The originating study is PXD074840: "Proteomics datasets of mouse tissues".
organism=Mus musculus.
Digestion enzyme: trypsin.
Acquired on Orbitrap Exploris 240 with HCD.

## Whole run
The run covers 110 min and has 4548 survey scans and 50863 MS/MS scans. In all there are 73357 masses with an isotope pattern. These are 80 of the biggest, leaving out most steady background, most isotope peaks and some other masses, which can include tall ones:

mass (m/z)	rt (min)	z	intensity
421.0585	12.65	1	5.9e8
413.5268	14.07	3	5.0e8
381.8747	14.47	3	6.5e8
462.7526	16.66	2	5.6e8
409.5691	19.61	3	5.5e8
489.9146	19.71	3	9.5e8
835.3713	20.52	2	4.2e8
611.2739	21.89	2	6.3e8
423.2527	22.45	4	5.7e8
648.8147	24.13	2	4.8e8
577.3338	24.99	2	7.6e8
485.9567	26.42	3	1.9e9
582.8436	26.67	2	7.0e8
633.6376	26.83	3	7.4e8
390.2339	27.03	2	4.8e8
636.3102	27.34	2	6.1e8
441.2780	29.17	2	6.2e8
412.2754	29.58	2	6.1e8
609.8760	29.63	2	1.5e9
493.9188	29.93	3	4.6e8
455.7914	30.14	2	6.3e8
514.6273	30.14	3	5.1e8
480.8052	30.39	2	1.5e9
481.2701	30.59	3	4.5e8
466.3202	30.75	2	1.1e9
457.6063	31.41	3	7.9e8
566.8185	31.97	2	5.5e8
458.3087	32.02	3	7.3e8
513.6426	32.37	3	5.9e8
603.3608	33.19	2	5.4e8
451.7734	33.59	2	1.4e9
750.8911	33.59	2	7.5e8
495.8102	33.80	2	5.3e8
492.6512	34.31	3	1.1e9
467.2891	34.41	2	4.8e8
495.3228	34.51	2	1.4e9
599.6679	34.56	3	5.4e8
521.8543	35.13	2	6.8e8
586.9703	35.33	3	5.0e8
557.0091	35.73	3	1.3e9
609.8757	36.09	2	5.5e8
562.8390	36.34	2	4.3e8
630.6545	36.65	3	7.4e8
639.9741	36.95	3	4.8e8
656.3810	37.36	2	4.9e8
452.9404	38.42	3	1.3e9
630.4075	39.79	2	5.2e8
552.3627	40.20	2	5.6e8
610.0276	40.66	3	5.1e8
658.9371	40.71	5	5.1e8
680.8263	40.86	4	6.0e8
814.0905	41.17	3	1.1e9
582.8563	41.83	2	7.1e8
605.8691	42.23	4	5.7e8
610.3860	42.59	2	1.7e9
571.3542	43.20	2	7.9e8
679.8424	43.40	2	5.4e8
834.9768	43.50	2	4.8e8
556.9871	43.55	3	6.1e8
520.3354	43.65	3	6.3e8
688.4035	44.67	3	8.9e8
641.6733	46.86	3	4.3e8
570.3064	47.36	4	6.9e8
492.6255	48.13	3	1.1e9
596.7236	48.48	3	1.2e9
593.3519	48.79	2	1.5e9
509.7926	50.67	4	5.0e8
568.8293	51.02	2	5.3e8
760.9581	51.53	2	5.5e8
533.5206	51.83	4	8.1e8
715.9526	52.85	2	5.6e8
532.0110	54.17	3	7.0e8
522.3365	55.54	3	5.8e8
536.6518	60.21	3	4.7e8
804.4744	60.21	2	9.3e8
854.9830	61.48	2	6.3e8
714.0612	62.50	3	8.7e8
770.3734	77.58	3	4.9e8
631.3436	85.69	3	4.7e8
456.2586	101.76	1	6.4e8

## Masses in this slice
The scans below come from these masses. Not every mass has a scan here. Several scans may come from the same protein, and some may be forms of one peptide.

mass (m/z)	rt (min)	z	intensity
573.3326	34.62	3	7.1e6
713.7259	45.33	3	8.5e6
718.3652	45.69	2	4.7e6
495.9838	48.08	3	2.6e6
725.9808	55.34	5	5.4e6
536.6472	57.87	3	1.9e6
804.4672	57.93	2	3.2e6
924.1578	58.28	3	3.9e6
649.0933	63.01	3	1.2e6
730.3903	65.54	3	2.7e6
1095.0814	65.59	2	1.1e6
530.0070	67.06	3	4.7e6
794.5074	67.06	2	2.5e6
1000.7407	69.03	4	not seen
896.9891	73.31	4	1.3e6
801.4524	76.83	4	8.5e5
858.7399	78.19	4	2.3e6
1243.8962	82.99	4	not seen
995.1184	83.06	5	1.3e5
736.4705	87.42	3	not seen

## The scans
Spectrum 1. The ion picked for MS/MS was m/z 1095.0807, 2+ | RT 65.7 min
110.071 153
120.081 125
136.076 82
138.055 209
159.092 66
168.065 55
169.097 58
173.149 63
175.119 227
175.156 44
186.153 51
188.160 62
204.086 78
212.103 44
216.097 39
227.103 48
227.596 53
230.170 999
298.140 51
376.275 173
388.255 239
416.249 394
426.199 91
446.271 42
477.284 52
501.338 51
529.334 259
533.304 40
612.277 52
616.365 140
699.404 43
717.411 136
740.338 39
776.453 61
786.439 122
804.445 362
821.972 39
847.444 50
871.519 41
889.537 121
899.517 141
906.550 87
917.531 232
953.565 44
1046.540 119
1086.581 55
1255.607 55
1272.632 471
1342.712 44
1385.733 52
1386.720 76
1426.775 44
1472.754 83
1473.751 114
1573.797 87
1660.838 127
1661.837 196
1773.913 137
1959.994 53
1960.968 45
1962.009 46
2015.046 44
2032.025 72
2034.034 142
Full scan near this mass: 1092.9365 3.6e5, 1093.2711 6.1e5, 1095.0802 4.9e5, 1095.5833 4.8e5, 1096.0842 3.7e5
Peptide: (tmt)-WLSTSIPEAQWQSSLAR, probability 99%
What each peak is: 159.092 Imm-W, 175.119 y1, 216.097 QS internal, 227.103 PE internal, 230.170 tag ion, 298.140 PEA internal, 388.255 a1, 416.249 b1, 426.199 PEAQ internal, 446.271 y4, 501.338 a2, 529.334 b2, 533.304 y5, 612.277 PEAQW internal, 616.365 b3, 699.404 b4-H2O, 717.411 b4, 740.338 PEAQWQ internal, 776.453 a5, 786.439 b5-H2O, 804.445 b5, 847.444 y7, 889.537 a6, 899.517 b6-H2O, 917.531 b6, 1046.540 y9, 1255.607 y11-NH3, 1272.632 y11, 1342.712 b10, 1472.754 y13, 1473.751 y13 isotope, 1573.797 y14, 1660.838 y15, 1661.837 y15 isotope, 1773.913 y16, 2015.046 b16

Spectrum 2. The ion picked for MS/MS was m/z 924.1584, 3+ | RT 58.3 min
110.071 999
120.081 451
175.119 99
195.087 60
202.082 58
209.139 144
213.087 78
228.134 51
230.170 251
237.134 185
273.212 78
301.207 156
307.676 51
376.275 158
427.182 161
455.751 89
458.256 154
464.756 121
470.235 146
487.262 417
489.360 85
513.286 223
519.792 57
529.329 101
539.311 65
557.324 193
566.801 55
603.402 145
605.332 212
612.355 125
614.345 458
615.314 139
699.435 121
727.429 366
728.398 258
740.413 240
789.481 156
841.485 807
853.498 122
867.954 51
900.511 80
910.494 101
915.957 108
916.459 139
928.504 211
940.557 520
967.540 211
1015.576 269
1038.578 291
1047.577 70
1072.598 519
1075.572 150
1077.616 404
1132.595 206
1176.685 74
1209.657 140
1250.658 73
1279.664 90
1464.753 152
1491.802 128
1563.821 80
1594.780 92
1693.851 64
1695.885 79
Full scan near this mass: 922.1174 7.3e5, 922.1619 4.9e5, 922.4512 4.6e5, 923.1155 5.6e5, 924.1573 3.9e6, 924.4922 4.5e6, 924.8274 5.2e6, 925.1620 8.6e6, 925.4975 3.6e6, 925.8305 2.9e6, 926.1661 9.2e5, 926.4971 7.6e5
Peptide: (tmt)-GGNVGINSFGFGGSNVHVILQPNTR, probability 99%
What each peak is: 110.071 Imm-H, 120.081 Imm-F, 175.119 y1, 202.082 NS internal, 209.139 VH-CO internal, 228.134 IN internal, 230.170 tag ion, 237.134 VH internal, 458.256 b3, 470.235 y4-NH3, 487.262 y4, 529.329 a4, 539.311 y9^2, 557.324 b4, 614.345 b5, 699.435 a6, 727.429 b6, 728.398 y6, 900.511 a8, 910.494 b8-H2O, 915.957 b17^2, 916.459 b17^2 isotope, 928.504 b8, 940.557 y8, 1047.577 a9, 1075.572 b9, 1077.616 y9, 1132.595 b10, 1176.685 y10, 1279.664 b11, 1491.802 y14, 1594.780 b15, 1693.851 b16, 1695.885 y16

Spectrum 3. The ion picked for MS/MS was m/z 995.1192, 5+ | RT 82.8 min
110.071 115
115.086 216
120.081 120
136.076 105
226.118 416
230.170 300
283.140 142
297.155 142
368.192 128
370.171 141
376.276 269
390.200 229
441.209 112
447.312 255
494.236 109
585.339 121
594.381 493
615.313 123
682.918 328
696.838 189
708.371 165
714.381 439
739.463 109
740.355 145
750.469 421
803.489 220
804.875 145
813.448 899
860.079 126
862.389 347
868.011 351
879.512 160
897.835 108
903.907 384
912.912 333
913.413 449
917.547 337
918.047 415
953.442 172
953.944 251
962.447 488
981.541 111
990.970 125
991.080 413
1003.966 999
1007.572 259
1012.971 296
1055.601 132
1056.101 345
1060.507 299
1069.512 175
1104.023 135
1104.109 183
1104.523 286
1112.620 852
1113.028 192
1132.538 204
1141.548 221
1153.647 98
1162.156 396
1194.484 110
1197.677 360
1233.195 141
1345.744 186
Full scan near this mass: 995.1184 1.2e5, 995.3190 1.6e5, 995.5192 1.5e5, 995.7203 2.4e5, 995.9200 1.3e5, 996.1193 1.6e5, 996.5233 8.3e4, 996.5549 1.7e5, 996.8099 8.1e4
Peptide: (tmt)-C(cam)PAGVVPAC(cam)HNSEDTVTISGPQAAVNEFVEQLK(tmt)QEGVFAK(tmt), probability 99%
What each peak is: 110.071 Imm-H, 120.081 Imm-F, 226.118 PQ internal, 230.170 tag ion, 283.140 GPQ internal, 297.155 PQA internal, 368.192 PQAA internal, 370.171 SGPQ internal, 376.276 y1, 390.200 b1, 447.312 y2, 594.381 y3, 615.313 b4, 682.918 y8^2, 696.838 b11^2, 714.381 b5, 739.463 y9^2, 740.355 b12^2, 750.469 y5, 803.489 y10^2, 804.875 b13^2, 813.448 b6, 862.389 b14^2, 868.011 y11^2, 879.512 y6, 903.907 b15-H2O^2, 912.912 b15^2, 913.413 b15^2 isotope, 917.547 y12^2, 918.047 y12^2 isotope, 953.442 b16-H2O^2, 953.944 b16-H2O^2 isotope, 962.447 b16^2, 981.541 b8, 991.080 y13^2, 1003.966 b17-H2O^2, 1007.572 y7, 1012.971 b17^2, 1055.601 y14^2, 1060.507 b18-H2O^2, 1069.512 b18^2, 1104.023 b19-H2O^2, 1104.109 y15-NH3^2, 1104.523 b19-NH3^2, 1112.620 y15^2, 1113.028 b19^2, 1132.538 b20-H2O^2, 1153.647 y16-NH3^2, 1162.156 y16^2, 1197.677 y17^2, 1233.195 y18^2, 1345.744 y20^2

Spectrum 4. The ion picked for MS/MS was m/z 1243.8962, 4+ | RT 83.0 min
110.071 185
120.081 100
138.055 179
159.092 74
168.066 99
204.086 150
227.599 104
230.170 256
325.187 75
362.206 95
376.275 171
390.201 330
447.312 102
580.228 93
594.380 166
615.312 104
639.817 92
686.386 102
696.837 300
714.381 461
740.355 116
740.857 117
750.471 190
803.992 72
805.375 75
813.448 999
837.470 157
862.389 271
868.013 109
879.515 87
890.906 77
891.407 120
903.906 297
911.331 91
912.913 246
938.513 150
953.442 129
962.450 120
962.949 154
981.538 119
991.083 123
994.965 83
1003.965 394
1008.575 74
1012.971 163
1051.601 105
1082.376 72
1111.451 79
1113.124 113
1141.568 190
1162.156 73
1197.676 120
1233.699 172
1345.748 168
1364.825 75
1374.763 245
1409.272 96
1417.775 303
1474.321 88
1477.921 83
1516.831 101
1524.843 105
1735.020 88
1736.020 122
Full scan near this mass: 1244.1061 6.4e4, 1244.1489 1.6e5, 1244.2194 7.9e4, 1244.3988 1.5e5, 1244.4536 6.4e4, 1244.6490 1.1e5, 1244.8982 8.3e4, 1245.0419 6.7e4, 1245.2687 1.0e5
Peptide: (tmt)-C(cam)PAGVVPAC(cam)HNSEDTVTISGPQAAVNEFVEQLK(tmt)QEGVFAK(tmt) at M+1, probability 99%
What each peak is: 110.071 Imm-H, 120.081 Imm-F, 230.170 tag ion, 325.187 PAGV internal, 362.206 a1, 376.275 y1, 390.201 b1, 447.312 y2, 580.228 PAC(cam)HN internal, 594.380 y3, 615.312 b4, 639.817 b10^2, 686.386 a5, 696.837 b11^2, 714.381 b5, 740.355 b12^2, 740.857 b12^2 isotope, 750.471 y5, 813.448 b6, 862.389 b14^2, 868.013 y11^2, 879.515 y6, 903.906 b15-H2O^2, 912.913 b15^2, 953.442 b16-H2O^2, 962.450 b16^2, 962.949 b16^2 isotope, 981.538 b8, 991.083 y13^2, 1003.965 b17-H2O^2, 1012.971 b17^2, 1141.568 b9, 1162.156 y16^2, 1197.676 y17^2, 1345.748 y20^2, 1364.825 y8, 1409.272 y22-NH3^2, 1417.775 y22^2, 1474.321 y23^2, 1477.921 y9, 1524.843 y24^2, 1735.020 y11, 1736.020 y11 isotope

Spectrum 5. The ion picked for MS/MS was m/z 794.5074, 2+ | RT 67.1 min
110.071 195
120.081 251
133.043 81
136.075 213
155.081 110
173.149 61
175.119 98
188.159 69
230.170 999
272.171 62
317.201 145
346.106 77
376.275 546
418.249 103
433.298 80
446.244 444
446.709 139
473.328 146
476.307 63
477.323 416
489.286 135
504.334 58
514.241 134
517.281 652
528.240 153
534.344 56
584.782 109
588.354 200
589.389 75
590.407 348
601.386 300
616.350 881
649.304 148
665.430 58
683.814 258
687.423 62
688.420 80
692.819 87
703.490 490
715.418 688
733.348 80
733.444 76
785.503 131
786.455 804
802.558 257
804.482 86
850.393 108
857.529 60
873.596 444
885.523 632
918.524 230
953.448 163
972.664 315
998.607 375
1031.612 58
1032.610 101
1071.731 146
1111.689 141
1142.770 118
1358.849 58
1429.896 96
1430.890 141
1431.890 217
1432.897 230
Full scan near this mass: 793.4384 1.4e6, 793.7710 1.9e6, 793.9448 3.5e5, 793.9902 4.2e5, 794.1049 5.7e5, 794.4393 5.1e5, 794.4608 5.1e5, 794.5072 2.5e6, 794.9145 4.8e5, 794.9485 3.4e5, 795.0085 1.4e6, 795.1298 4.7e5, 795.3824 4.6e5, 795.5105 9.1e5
Peptide: (tmt)-SEAVVAVLLTK(tmt), probability 99%
What each peak is: 230.170 tag ion, 317.201 b1, 376.275 y1, 418.249 a2, 446.244 b2, 477.323 y2, 489.286 a3, 517.281 b3, 588.354 a4, 590.407 y3, 616.350 b4, 687.423 a5, 703.490 y4, 715.418 b5, 785.503 p-H2O^2, 786.455 b6, 802.558 y5, 857.529 a7, 873.596 y6, 885.523 b7, 972.664 y7, 998.607 b8, 1071.731 y8, 1111.689 b9, 1142.770 y9
Probable second peptide in the scan: (tmt)-FVLSGANIMC(cam)PGLTSPGAK(tmt)/3 at m/z 793.44, with 476.307 b2, 504.334 y3, 589.389 b3, 601.386 y4, 688.420 y5, 733.444 b5, 804.482 b6, 918.524 b7, 1031.612 b8

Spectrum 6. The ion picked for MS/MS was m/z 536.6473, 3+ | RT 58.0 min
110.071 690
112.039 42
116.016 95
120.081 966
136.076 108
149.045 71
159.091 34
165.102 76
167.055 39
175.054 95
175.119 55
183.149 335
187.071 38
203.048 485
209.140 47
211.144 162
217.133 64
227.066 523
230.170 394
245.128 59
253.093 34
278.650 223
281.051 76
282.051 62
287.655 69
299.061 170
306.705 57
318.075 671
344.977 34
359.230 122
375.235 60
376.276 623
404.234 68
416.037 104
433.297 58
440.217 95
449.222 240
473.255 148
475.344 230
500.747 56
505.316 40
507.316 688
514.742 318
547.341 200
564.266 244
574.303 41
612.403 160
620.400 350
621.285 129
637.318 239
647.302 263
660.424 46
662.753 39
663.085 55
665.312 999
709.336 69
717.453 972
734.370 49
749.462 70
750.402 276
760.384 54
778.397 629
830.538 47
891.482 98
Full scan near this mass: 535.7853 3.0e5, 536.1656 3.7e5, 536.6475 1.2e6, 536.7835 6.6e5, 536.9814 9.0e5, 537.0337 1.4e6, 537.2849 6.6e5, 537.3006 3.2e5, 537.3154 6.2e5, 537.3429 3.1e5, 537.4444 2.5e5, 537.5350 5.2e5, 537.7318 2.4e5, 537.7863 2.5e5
Peptide: (tmt)-SSC(cam)TIIPLMK(tmt), probability 99%
What each peak is: 230.170 tag ion, 359.230 y4^2, 376.276 y1, 404.234 b2, 507.316 y2, 564.266 b3, 620.400 y3, 637.318 a4, 647.302 b4-H2O, 665.312 b4, 717.453 y4, 750.402 a5, 760.384 b5-H2O, 778.397 b5, 830.538 y5, 891.482 b6

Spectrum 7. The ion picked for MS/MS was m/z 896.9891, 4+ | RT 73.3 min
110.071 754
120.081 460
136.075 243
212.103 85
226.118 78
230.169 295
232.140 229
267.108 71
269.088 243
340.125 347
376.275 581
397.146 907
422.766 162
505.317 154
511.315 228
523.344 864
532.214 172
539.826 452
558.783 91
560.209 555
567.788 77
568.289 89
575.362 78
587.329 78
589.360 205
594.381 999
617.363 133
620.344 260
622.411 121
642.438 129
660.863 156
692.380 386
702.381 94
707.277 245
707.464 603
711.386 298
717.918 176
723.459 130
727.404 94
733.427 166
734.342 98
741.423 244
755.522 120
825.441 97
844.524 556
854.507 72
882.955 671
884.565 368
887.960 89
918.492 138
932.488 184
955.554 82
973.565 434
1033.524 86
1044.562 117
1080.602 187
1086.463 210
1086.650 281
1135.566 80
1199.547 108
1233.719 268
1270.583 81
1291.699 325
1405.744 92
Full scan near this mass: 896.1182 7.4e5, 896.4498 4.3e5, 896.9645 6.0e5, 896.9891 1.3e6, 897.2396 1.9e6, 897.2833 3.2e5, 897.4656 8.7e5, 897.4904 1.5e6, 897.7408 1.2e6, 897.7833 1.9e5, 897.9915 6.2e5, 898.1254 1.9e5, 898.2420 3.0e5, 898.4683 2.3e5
Peptide: (tmt)-VLLSLEHGVWAPNLHFHNPNPEIPALLDGR, probability 90%
What each peak is: 110.071 Imm-H, 120.081 Imm-F, 230.169 tag ion, 232.140 y2, 511.315 b7^2, 539.826 b8^2, 589.360 b9^2, 642.438 b4, 717.918 b11^2, 727.404 b17^3, 741.423 y7, 755.522 b5, 854.507 y8, 884.565 b6, 1080.602 y10, 1291.699 y12, 1405.744 y13

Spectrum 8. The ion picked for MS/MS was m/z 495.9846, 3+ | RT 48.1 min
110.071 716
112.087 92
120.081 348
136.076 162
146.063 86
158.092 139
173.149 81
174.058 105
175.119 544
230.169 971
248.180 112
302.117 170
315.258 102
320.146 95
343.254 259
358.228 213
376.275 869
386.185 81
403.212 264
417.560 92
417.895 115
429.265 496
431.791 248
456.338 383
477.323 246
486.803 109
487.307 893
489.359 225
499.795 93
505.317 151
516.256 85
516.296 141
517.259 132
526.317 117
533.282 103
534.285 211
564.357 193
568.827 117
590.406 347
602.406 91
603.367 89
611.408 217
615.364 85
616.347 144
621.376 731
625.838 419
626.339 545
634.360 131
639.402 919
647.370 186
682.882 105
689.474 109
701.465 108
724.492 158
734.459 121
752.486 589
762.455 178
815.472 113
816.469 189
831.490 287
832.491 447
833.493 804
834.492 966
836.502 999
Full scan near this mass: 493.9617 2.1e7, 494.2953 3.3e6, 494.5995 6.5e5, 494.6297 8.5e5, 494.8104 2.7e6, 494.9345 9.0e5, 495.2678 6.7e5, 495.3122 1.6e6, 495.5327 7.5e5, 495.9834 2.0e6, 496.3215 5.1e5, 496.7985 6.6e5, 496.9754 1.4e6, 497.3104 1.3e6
Peptide: (tmt)-QAPLLIGSTK(tmt), probability 99%
What each peak is: 230.169 tag ion, 358.228 b1, 376.275 y1, 429.265 b2, 477.323 y2, 526.317 b3, 564.357 y3, 603.367 y4-H2O, 611.408 a4, 621.376 y4, 639.402 b4, 724.492 a5, 734.459 y5, 752.486 b5

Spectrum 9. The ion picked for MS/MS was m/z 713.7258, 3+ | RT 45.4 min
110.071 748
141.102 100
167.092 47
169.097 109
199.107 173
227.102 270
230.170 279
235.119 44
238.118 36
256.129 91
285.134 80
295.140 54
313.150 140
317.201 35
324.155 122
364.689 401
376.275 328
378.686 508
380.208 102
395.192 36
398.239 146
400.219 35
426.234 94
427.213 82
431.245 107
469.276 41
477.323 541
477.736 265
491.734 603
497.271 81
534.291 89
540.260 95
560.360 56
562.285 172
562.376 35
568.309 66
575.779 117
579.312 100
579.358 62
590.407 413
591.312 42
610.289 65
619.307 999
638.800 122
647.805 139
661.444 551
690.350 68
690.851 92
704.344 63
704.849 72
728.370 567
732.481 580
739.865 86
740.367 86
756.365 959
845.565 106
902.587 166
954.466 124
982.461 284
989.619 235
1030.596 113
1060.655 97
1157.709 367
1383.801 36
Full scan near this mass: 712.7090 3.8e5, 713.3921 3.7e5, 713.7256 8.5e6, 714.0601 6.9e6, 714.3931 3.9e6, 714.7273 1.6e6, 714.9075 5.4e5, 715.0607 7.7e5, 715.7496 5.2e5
Peptide: (tmt)-SNMGHPEPASGLAALTK(tmt), probability 99%
What each peak is: 110.071 Imm-H, 141.102 PA-CO internal, 169.097 PA internal, 199.107 PE-CO internal, 227.102 PE internal, 230.170 tag ion, 235.119 HP internal, 238.118 PAS-H2O internal, 256.129 PAS internal, 313.150 PASG internal, 317.201 b1, 324.155 PEP internal, 376.275 y1, 378.686 b5^2, 395.192 PEPA internal, 426.234 PASGL internal, 427.213 b6^2, 431.245 b2, 477.323 y2, 491.734 b7^2, 497.271 PASGLA internal, 534.291 a3, 540.260 b8^2, 562.285 b3, 575.779 b9^2, 579.358 y10^2, 590.407 y3, 591.312 a4, 610.289 b10-H2O^2, 619.307 b4, 638.800 b11-H2O^2, 647.805 b11^2, 661.444 y4, 704.344 b12^2, 704.849 b12^2 isotope, 728.370 a5, 732.481 y5, 739.865 b13^2, 740.367 b13^2 isotope, 756.365 b5, 845.565 y6, 902.587 y7, 954.466 a7, 982.461 b7, 989.619 y8, 1060.655 y9, 1157.709 y10, 1383.801 y12

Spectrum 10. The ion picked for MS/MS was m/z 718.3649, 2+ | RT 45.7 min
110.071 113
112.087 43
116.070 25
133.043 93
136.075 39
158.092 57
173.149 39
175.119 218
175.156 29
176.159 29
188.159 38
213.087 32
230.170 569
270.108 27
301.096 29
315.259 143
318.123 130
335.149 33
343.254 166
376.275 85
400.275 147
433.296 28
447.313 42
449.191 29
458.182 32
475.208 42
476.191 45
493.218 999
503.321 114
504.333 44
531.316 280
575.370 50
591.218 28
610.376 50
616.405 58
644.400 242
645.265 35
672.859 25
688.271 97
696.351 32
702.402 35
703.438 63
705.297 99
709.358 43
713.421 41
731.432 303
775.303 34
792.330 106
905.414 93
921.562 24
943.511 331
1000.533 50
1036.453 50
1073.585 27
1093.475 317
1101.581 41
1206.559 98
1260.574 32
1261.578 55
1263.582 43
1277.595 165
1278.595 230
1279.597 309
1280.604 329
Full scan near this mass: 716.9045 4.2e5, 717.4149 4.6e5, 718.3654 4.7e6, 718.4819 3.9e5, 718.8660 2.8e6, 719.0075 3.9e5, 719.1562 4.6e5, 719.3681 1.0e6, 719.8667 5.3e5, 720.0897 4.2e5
Peptide: (tmt)-LGMLSPDGTC(cam)R, probability 99%
What each peak is: 112.087 Imm-R-NH3, 133.043 Imm-C(cam), 158.092 y1-NH3, 175.119 y1, 213.087 PD internal, 230.170 tag ion, 270.108 PDG internal, 315.259 a1, 318.123 y2-NH3, 335.149 y2, 343.254 b1, 400.275 b2, 475.208 y4-H2O, 476.191 y4-NH3, 493.218 y4, 503.321 a3, 531.316 b3, 591.218 y5-NH3, 616.405 a4, 644.400 b4, 688.271 y6-NH3, 703.438 a5, 705.297 y6, 709.358 p-H2O^2, 713.421 b5-H2O, 731.432 b5, 775.303 y7-NH3, 792.330 y7, 905.414 y8, 943.511 b7, 1000.533 b8, 1036.453 y9, 1073.585 a9, 1093.475 y10, 1101.581 b9

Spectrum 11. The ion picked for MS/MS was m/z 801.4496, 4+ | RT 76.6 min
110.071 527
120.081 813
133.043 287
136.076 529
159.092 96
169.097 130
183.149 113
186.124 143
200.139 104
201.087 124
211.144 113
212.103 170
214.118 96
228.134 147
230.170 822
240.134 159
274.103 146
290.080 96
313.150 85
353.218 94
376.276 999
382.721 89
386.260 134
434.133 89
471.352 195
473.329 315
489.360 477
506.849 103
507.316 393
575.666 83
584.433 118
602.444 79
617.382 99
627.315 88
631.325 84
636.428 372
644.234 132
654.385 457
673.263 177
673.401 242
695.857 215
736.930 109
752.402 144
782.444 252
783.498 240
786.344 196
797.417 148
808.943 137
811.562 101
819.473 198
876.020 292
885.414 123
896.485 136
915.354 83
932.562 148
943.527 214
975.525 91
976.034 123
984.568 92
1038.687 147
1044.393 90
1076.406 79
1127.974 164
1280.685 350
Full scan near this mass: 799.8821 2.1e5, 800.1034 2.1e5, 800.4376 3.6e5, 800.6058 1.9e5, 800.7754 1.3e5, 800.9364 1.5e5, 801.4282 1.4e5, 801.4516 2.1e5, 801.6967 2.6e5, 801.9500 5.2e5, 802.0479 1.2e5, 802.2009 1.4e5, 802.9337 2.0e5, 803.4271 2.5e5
Peptide: SGEC(cam)PAALVGGINLLLK(tmt)PNTSVQFMK(tmt), probability 99%
What each peak is: 120.081 Imm-F, 133.043 Imm-C(cam), 214.118 VGG internal, 228.134 GGI internal, 230.170 tag ion, 240.134 PAA internal, 274.103 b3, 313.150 PNT internal, 353.218 PAAL internal, 376.276 y1, 434.133 b4, 507.316 y2, 584.433 LLK(tmt) internal, 654.385 y3, 673.263 b7, 782.444 y4, 786.344 b8, 819.473 y10^2, 876.020 y11^2, 885.414 b9, 932.562 y12^2, 1280.685 y9

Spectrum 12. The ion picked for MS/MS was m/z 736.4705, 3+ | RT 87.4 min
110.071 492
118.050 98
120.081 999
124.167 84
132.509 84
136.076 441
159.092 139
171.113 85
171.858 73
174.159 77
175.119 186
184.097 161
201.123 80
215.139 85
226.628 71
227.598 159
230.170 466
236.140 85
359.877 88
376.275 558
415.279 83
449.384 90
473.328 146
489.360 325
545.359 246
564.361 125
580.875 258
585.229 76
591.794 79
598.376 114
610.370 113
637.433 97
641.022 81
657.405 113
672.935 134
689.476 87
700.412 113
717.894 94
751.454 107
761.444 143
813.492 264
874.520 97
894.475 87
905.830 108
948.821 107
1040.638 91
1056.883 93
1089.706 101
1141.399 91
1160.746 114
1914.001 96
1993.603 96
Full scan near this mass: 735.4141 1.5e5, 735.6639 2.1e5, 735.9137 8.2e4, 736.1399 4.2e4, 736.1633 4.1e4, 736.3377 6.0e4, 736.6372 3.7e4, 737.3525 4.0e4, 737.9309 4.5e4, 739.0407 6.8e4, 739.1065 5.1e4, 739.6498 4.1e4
Peptide: (tmt)-LK(tmt)EFLALASSSLLK(tmt), probability 99%
What each peak is: 120.081 Imm-F, 230.170 tag ion, 376.275 y1, 415.279 b3^2, 489.360 y2, 545.359 b5^2, 580.875 b6^2, 672.935 b8^2, 689.476 y4, 751.454 b10-NH3^2, 1089.706 b5, 1160.746 b6

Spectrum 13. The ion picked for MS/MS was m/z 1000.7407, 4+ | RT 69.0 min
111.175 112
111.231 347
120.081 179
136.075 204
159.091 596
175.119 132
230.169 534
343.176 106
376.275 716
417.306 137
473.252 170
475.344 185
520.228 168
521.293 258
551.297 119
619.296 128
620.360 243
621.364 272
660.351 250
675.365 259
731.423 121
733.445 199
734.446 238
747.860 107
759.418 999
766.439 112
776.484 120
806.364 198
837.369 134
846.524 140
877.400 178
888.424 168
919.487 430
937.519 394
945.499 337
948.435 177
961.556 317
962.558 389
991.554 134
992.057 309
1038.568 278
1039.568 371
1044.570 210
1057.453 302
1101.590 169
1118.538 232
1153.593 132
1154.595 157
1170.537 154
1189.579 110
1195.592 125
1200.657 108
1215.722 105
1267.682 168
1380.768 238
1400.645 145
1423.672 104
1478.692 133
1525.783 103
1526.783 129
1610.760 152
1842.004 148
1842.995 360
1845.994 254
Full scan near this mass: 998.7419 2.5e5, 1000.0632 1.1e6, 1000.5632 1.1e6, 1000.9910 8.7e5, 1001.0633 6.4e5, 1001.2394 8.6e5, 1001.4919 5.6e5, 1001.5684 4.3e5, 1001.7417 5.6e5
Peptide: (tmt)-GTNTGVWVGVSGSEASEALSRDPETLLGYSMVGC(cam)QR, probability 90%
What each peak is: 136.075 Imm-Y, 159.091 Imm-W, 175.119 y1, 230.169 tag ion, 343.176 GVW internal, 520.228 y4, 619.296 y5, 660.351 b5, 731.423 a6, 759.418 b6, 837.369 y7, 945.499 b7, 1044.570 b8, 1057.453 y9, 1101.590 b9, 1170.537 y10, 1195.592 b22^2, 1200.657 b10, 1400.645 y26^2, 1478.692 y28^2, 1610.760 y14
Probable second peptide in the scan: (tmt)-GSFVLLDGETFEVK(tmt)/2 at m/z 1000.06, with 376.275 y1, 475.344 y2, 521.293 b3, 620.360 b4, 733.445 b5, 846.524 b6, 961.556 b7, 1038.568 y7, 1153.593 y8

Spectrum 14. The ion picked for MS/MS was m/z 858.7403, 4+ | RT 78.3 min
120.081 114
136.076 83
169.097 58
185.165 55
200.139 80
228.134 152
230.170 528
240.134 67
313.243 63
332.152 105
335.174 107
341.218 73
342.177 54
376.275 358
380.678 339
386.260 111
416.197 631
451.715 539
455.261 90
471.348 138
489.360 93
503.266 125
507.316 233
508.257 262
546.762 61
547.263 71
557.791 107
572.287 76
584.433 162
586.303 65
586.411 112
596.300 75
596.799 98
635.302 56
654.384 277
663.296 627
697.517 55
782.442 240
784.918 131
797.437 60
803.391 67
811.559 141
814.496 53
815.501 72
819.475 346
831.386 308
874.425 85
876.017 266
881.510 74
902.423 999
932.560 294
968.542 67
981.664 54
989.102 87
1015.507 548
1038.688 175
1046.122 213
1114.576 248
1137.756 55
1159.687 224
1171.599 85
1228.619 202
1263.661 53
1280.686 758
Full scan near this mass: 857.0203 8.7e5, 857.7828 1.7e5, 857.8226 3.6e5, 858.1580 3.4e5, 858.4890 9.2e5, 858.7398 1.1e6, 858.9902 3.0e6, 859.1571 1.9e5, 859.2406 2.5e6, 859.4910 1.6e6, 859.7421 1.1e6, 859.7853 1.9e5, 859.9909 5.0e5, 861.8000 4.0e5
Against scan 11, the neutral mass is about 229.16 Da heavier. Recurring here: scan 11's y1, y2, y3, y4, y9, y10^2, y11^2 and y12^2. Moved by the same mass: scan 11's b3 to 503.266, b4 to 663.296, b7 to 902.423, b8 to 1015.507, b9 to 1114.576.
Peptide: (tmt)-SGEC(cam)PAALVGGINLLLK(tmt)PNTSVQFMK(tmt), probability 99%
What each peak is: 120.081 Imm-F, 169.097 PA internal, 200.139 IN-CO internal, 228.134 IN internal, 230.170 tag ion, 240.134 PAA internal, 341.218 INL internal, 342.177 GGIN internal, 376.275 y1, 471.348 LK(tmt) internal, 503.266 b3, 507.316 y2, 584.433 LLK(tmt) internal, 635.302 a4, 654.384 y3, 663.296 b4, 697.517 LLLK(tmt) internal, 782.442 y4, 803.391 a6, 819.475 y10^2, 831.386 b6, 874.425 a7, 876.017 y11^2, 881.510 y5, 902.423 b7, 932.560 y12^2, 968.542 y6, 989.102 y13^2, 1015.507 b8, 1046.122 y14^2, 1114.576 b9, 1159.687 y17^2, 1171.599 b10, 1228.619 b11, 1263.661 y9-NH3, 1280.686 y9

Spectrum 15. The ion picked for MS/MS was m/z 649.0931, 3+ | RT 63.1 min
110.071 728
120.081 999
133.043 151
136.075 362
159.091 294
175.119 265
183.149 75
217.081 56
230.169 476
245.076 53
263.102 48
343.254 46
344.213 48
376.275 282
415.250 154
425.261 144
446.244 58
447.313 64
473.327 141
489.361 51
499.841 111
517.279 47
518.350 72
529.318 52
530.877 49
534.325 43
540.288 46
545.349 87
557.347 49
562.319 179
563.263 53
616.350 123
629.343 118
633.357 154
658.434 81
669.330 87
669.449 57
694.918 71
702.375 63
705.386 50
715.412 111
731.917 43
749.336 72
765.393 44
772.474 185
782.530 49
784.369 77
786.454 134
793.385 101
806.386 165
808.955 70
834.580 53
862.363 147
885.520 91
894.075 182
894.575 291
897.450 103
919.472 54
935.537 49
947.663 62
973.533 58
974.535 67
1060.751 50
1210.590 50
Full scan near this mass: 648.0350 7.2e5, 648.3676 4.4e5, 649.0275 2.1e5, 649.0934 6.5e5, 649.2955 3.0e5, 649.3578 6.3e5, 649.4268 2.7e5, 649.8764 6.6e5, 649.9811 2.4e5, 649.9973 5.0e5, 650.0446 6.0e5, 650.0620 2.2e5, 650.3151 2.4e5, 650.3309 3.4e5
Compared with scan 5, this peptide measures about 357.26 Da heavier. Shared peaks include scan 5's b2, b3, b4, b5, b6, b7 and y1. Shifted by that mass: that scan's y2 to 834.580 (y3 here), y3 to 947.663 (y4 here), y4 to 1060.751 (y5 here).
Peptide: (tmt)-SEAVVAVLLTK(tmt)K(tmt), probability 90%
What each peak is: 230.169 tag ion, 376.275 y1, 446.244 b2, 517.279 b3, 530.877 y5^2, 616.350 b4, 715.412 b5, 786.454 b6, 834.580 y3, 885.520 b7, 947.663 y4, 1060.751 y5
Probable second peptide in the scan: (tmt)-NAFAC(cam)FDEEASGFIHEDHLR/4 at m/z 649.30, with 175.119 y1, 415.250 b2, 425.261 y3, 540.288 y4, 562.319 b3, 633.357 b4, 669.330 y5, 793.385 b5, 806.386 y6, 919.472 y7, 1210.590 y10

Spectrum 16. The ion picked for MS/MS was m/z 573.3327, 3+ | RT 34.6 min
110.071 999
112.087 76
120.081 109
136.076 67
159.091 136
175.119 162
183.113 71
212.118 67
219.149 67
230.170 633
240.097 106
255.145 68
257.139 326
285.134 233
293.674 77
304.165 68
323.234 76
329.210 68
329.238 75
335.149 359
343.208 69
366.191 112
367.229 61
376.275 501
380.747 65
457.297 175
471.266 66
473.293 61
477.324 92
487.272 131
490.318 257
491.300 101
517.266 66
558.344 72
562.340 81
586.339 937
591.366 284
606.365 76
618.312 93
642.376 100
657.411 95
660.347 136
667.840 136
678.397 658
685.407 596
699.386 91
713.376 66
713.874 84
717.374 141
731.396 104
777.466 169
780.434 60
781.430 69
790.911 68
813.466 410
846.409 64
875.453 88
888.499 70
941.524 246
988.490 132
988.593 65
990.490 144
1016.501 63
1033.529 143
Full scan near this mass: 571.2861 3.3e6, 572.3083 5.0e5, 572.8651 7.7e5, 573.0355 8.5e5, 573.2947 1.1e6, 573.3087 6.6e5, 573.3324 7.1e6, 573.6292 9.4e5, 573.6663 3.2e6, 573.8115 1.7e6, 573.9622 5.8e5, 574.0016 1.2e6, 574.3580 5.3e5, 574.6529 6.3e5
Peptide: (tmt)-VQEVQQVSTNK(tmt), probability 99%
What each peak is: 230.170 tag ion, 329.238 b1, 376.275 y1, 457.297 b2, 473.293 y2-NH3, 490.318 y2, 558.344 a3, 586.339 b3, 591.366 y3, 657.411 a4, 678.397 y4, 685.407 b4, 777.466 y5, 813.466 b5, 888.499 y6-NH3, 941.524 b6

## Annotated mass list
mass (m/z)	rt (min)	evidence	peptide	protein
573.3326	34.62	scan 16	(tmt)-VQEVQQVSTNK(tmt)	Fasn
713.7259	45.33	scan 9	(tmt)-SNMGHPEPASGLAALTK(tmt)	Fasn
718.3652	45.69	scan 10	(tmt)-LGMLSPDGTC(cam)R	Fasn
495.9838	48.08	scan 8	(tmt)-QAPLLIGSTK(tmt)	Fasn
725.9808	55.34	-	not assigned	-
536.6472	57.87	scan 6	(tmt)-SSC(cam)TIIPLMK(tmt)	Fasn
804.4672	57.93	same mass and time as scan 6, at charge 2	(tmt)-SSC(cam)TIIPLMK(tmt)	Fasn
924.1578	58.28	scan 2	(tmt)-GGNVGINSFGFGGSNVHVILQPNTR	Fasn
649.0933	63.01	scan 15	(tmt)-SEAVVAVLLTK(tmt)K(tmt)	Fasn
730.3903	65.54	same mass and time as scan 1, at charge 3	(tmt)-WLSTSIPEAQWQSSLAR	Fasn
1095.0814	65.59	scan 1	(tmt)-WLSTSIPEAQWQSSLAR	Fasn
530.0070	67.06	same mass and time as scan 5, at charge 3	(tmt)-SEAVVAVLLTK(tmt)	Fasn
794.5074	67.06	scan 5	(tmt)-SEAVVAVLLTK(tmt)	Fasn
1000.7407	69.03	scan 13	(tmt)-GTNTGVWVGVSGSEASEALSRDPETLLGYSMVGC(cam)QR	Fasn
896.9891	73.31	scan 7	(tmt)-VLLSLEHGVWAPNLHFHNPNPEIPALLDGR	Fasn
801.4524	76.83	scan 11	SGEC(cam)PAALVGGINLLLK(tmt)PNTSVQFMK(tmt)	Fasn
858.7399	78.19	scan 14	(tmt)-SGEC(cam)PAALVGGINLLLK(tmt)PNTSVQFMK(tmt)	Fasn
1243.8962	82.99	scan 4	(tmt)-C(cam)PAGVVPAC(cam)HNSEDTVTISGPQAAVNEFVEQLK(tmt)QEGVFAK(tmt) at M+1	Fasn
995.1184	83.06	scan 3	(tmt)-C(cam)PAGVVPAC(cam)HNSEDTVTISGPQAAVNEFVEQLK(tmt)QEGVFAK(tmt)	Fasn
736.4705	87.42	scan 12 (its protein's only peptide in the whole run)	(tmt)-LK(tmt)EFLALASSSLLK(tmt)	Nckap1 (rests on one peptide)

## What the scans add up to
- Scans 1, 2, 3, 4, 5, 6, 7, 8, 9, 10, 11, 13, 14, 15 and 16: 13 peptides of Fatty acid synthase (Fasn, P19096). These scans cover residues 102-137, 177-213, 225-236, 317-373, 385-409, 479-489, 634-673, 712-728 and 777-786 of its 2504 residues.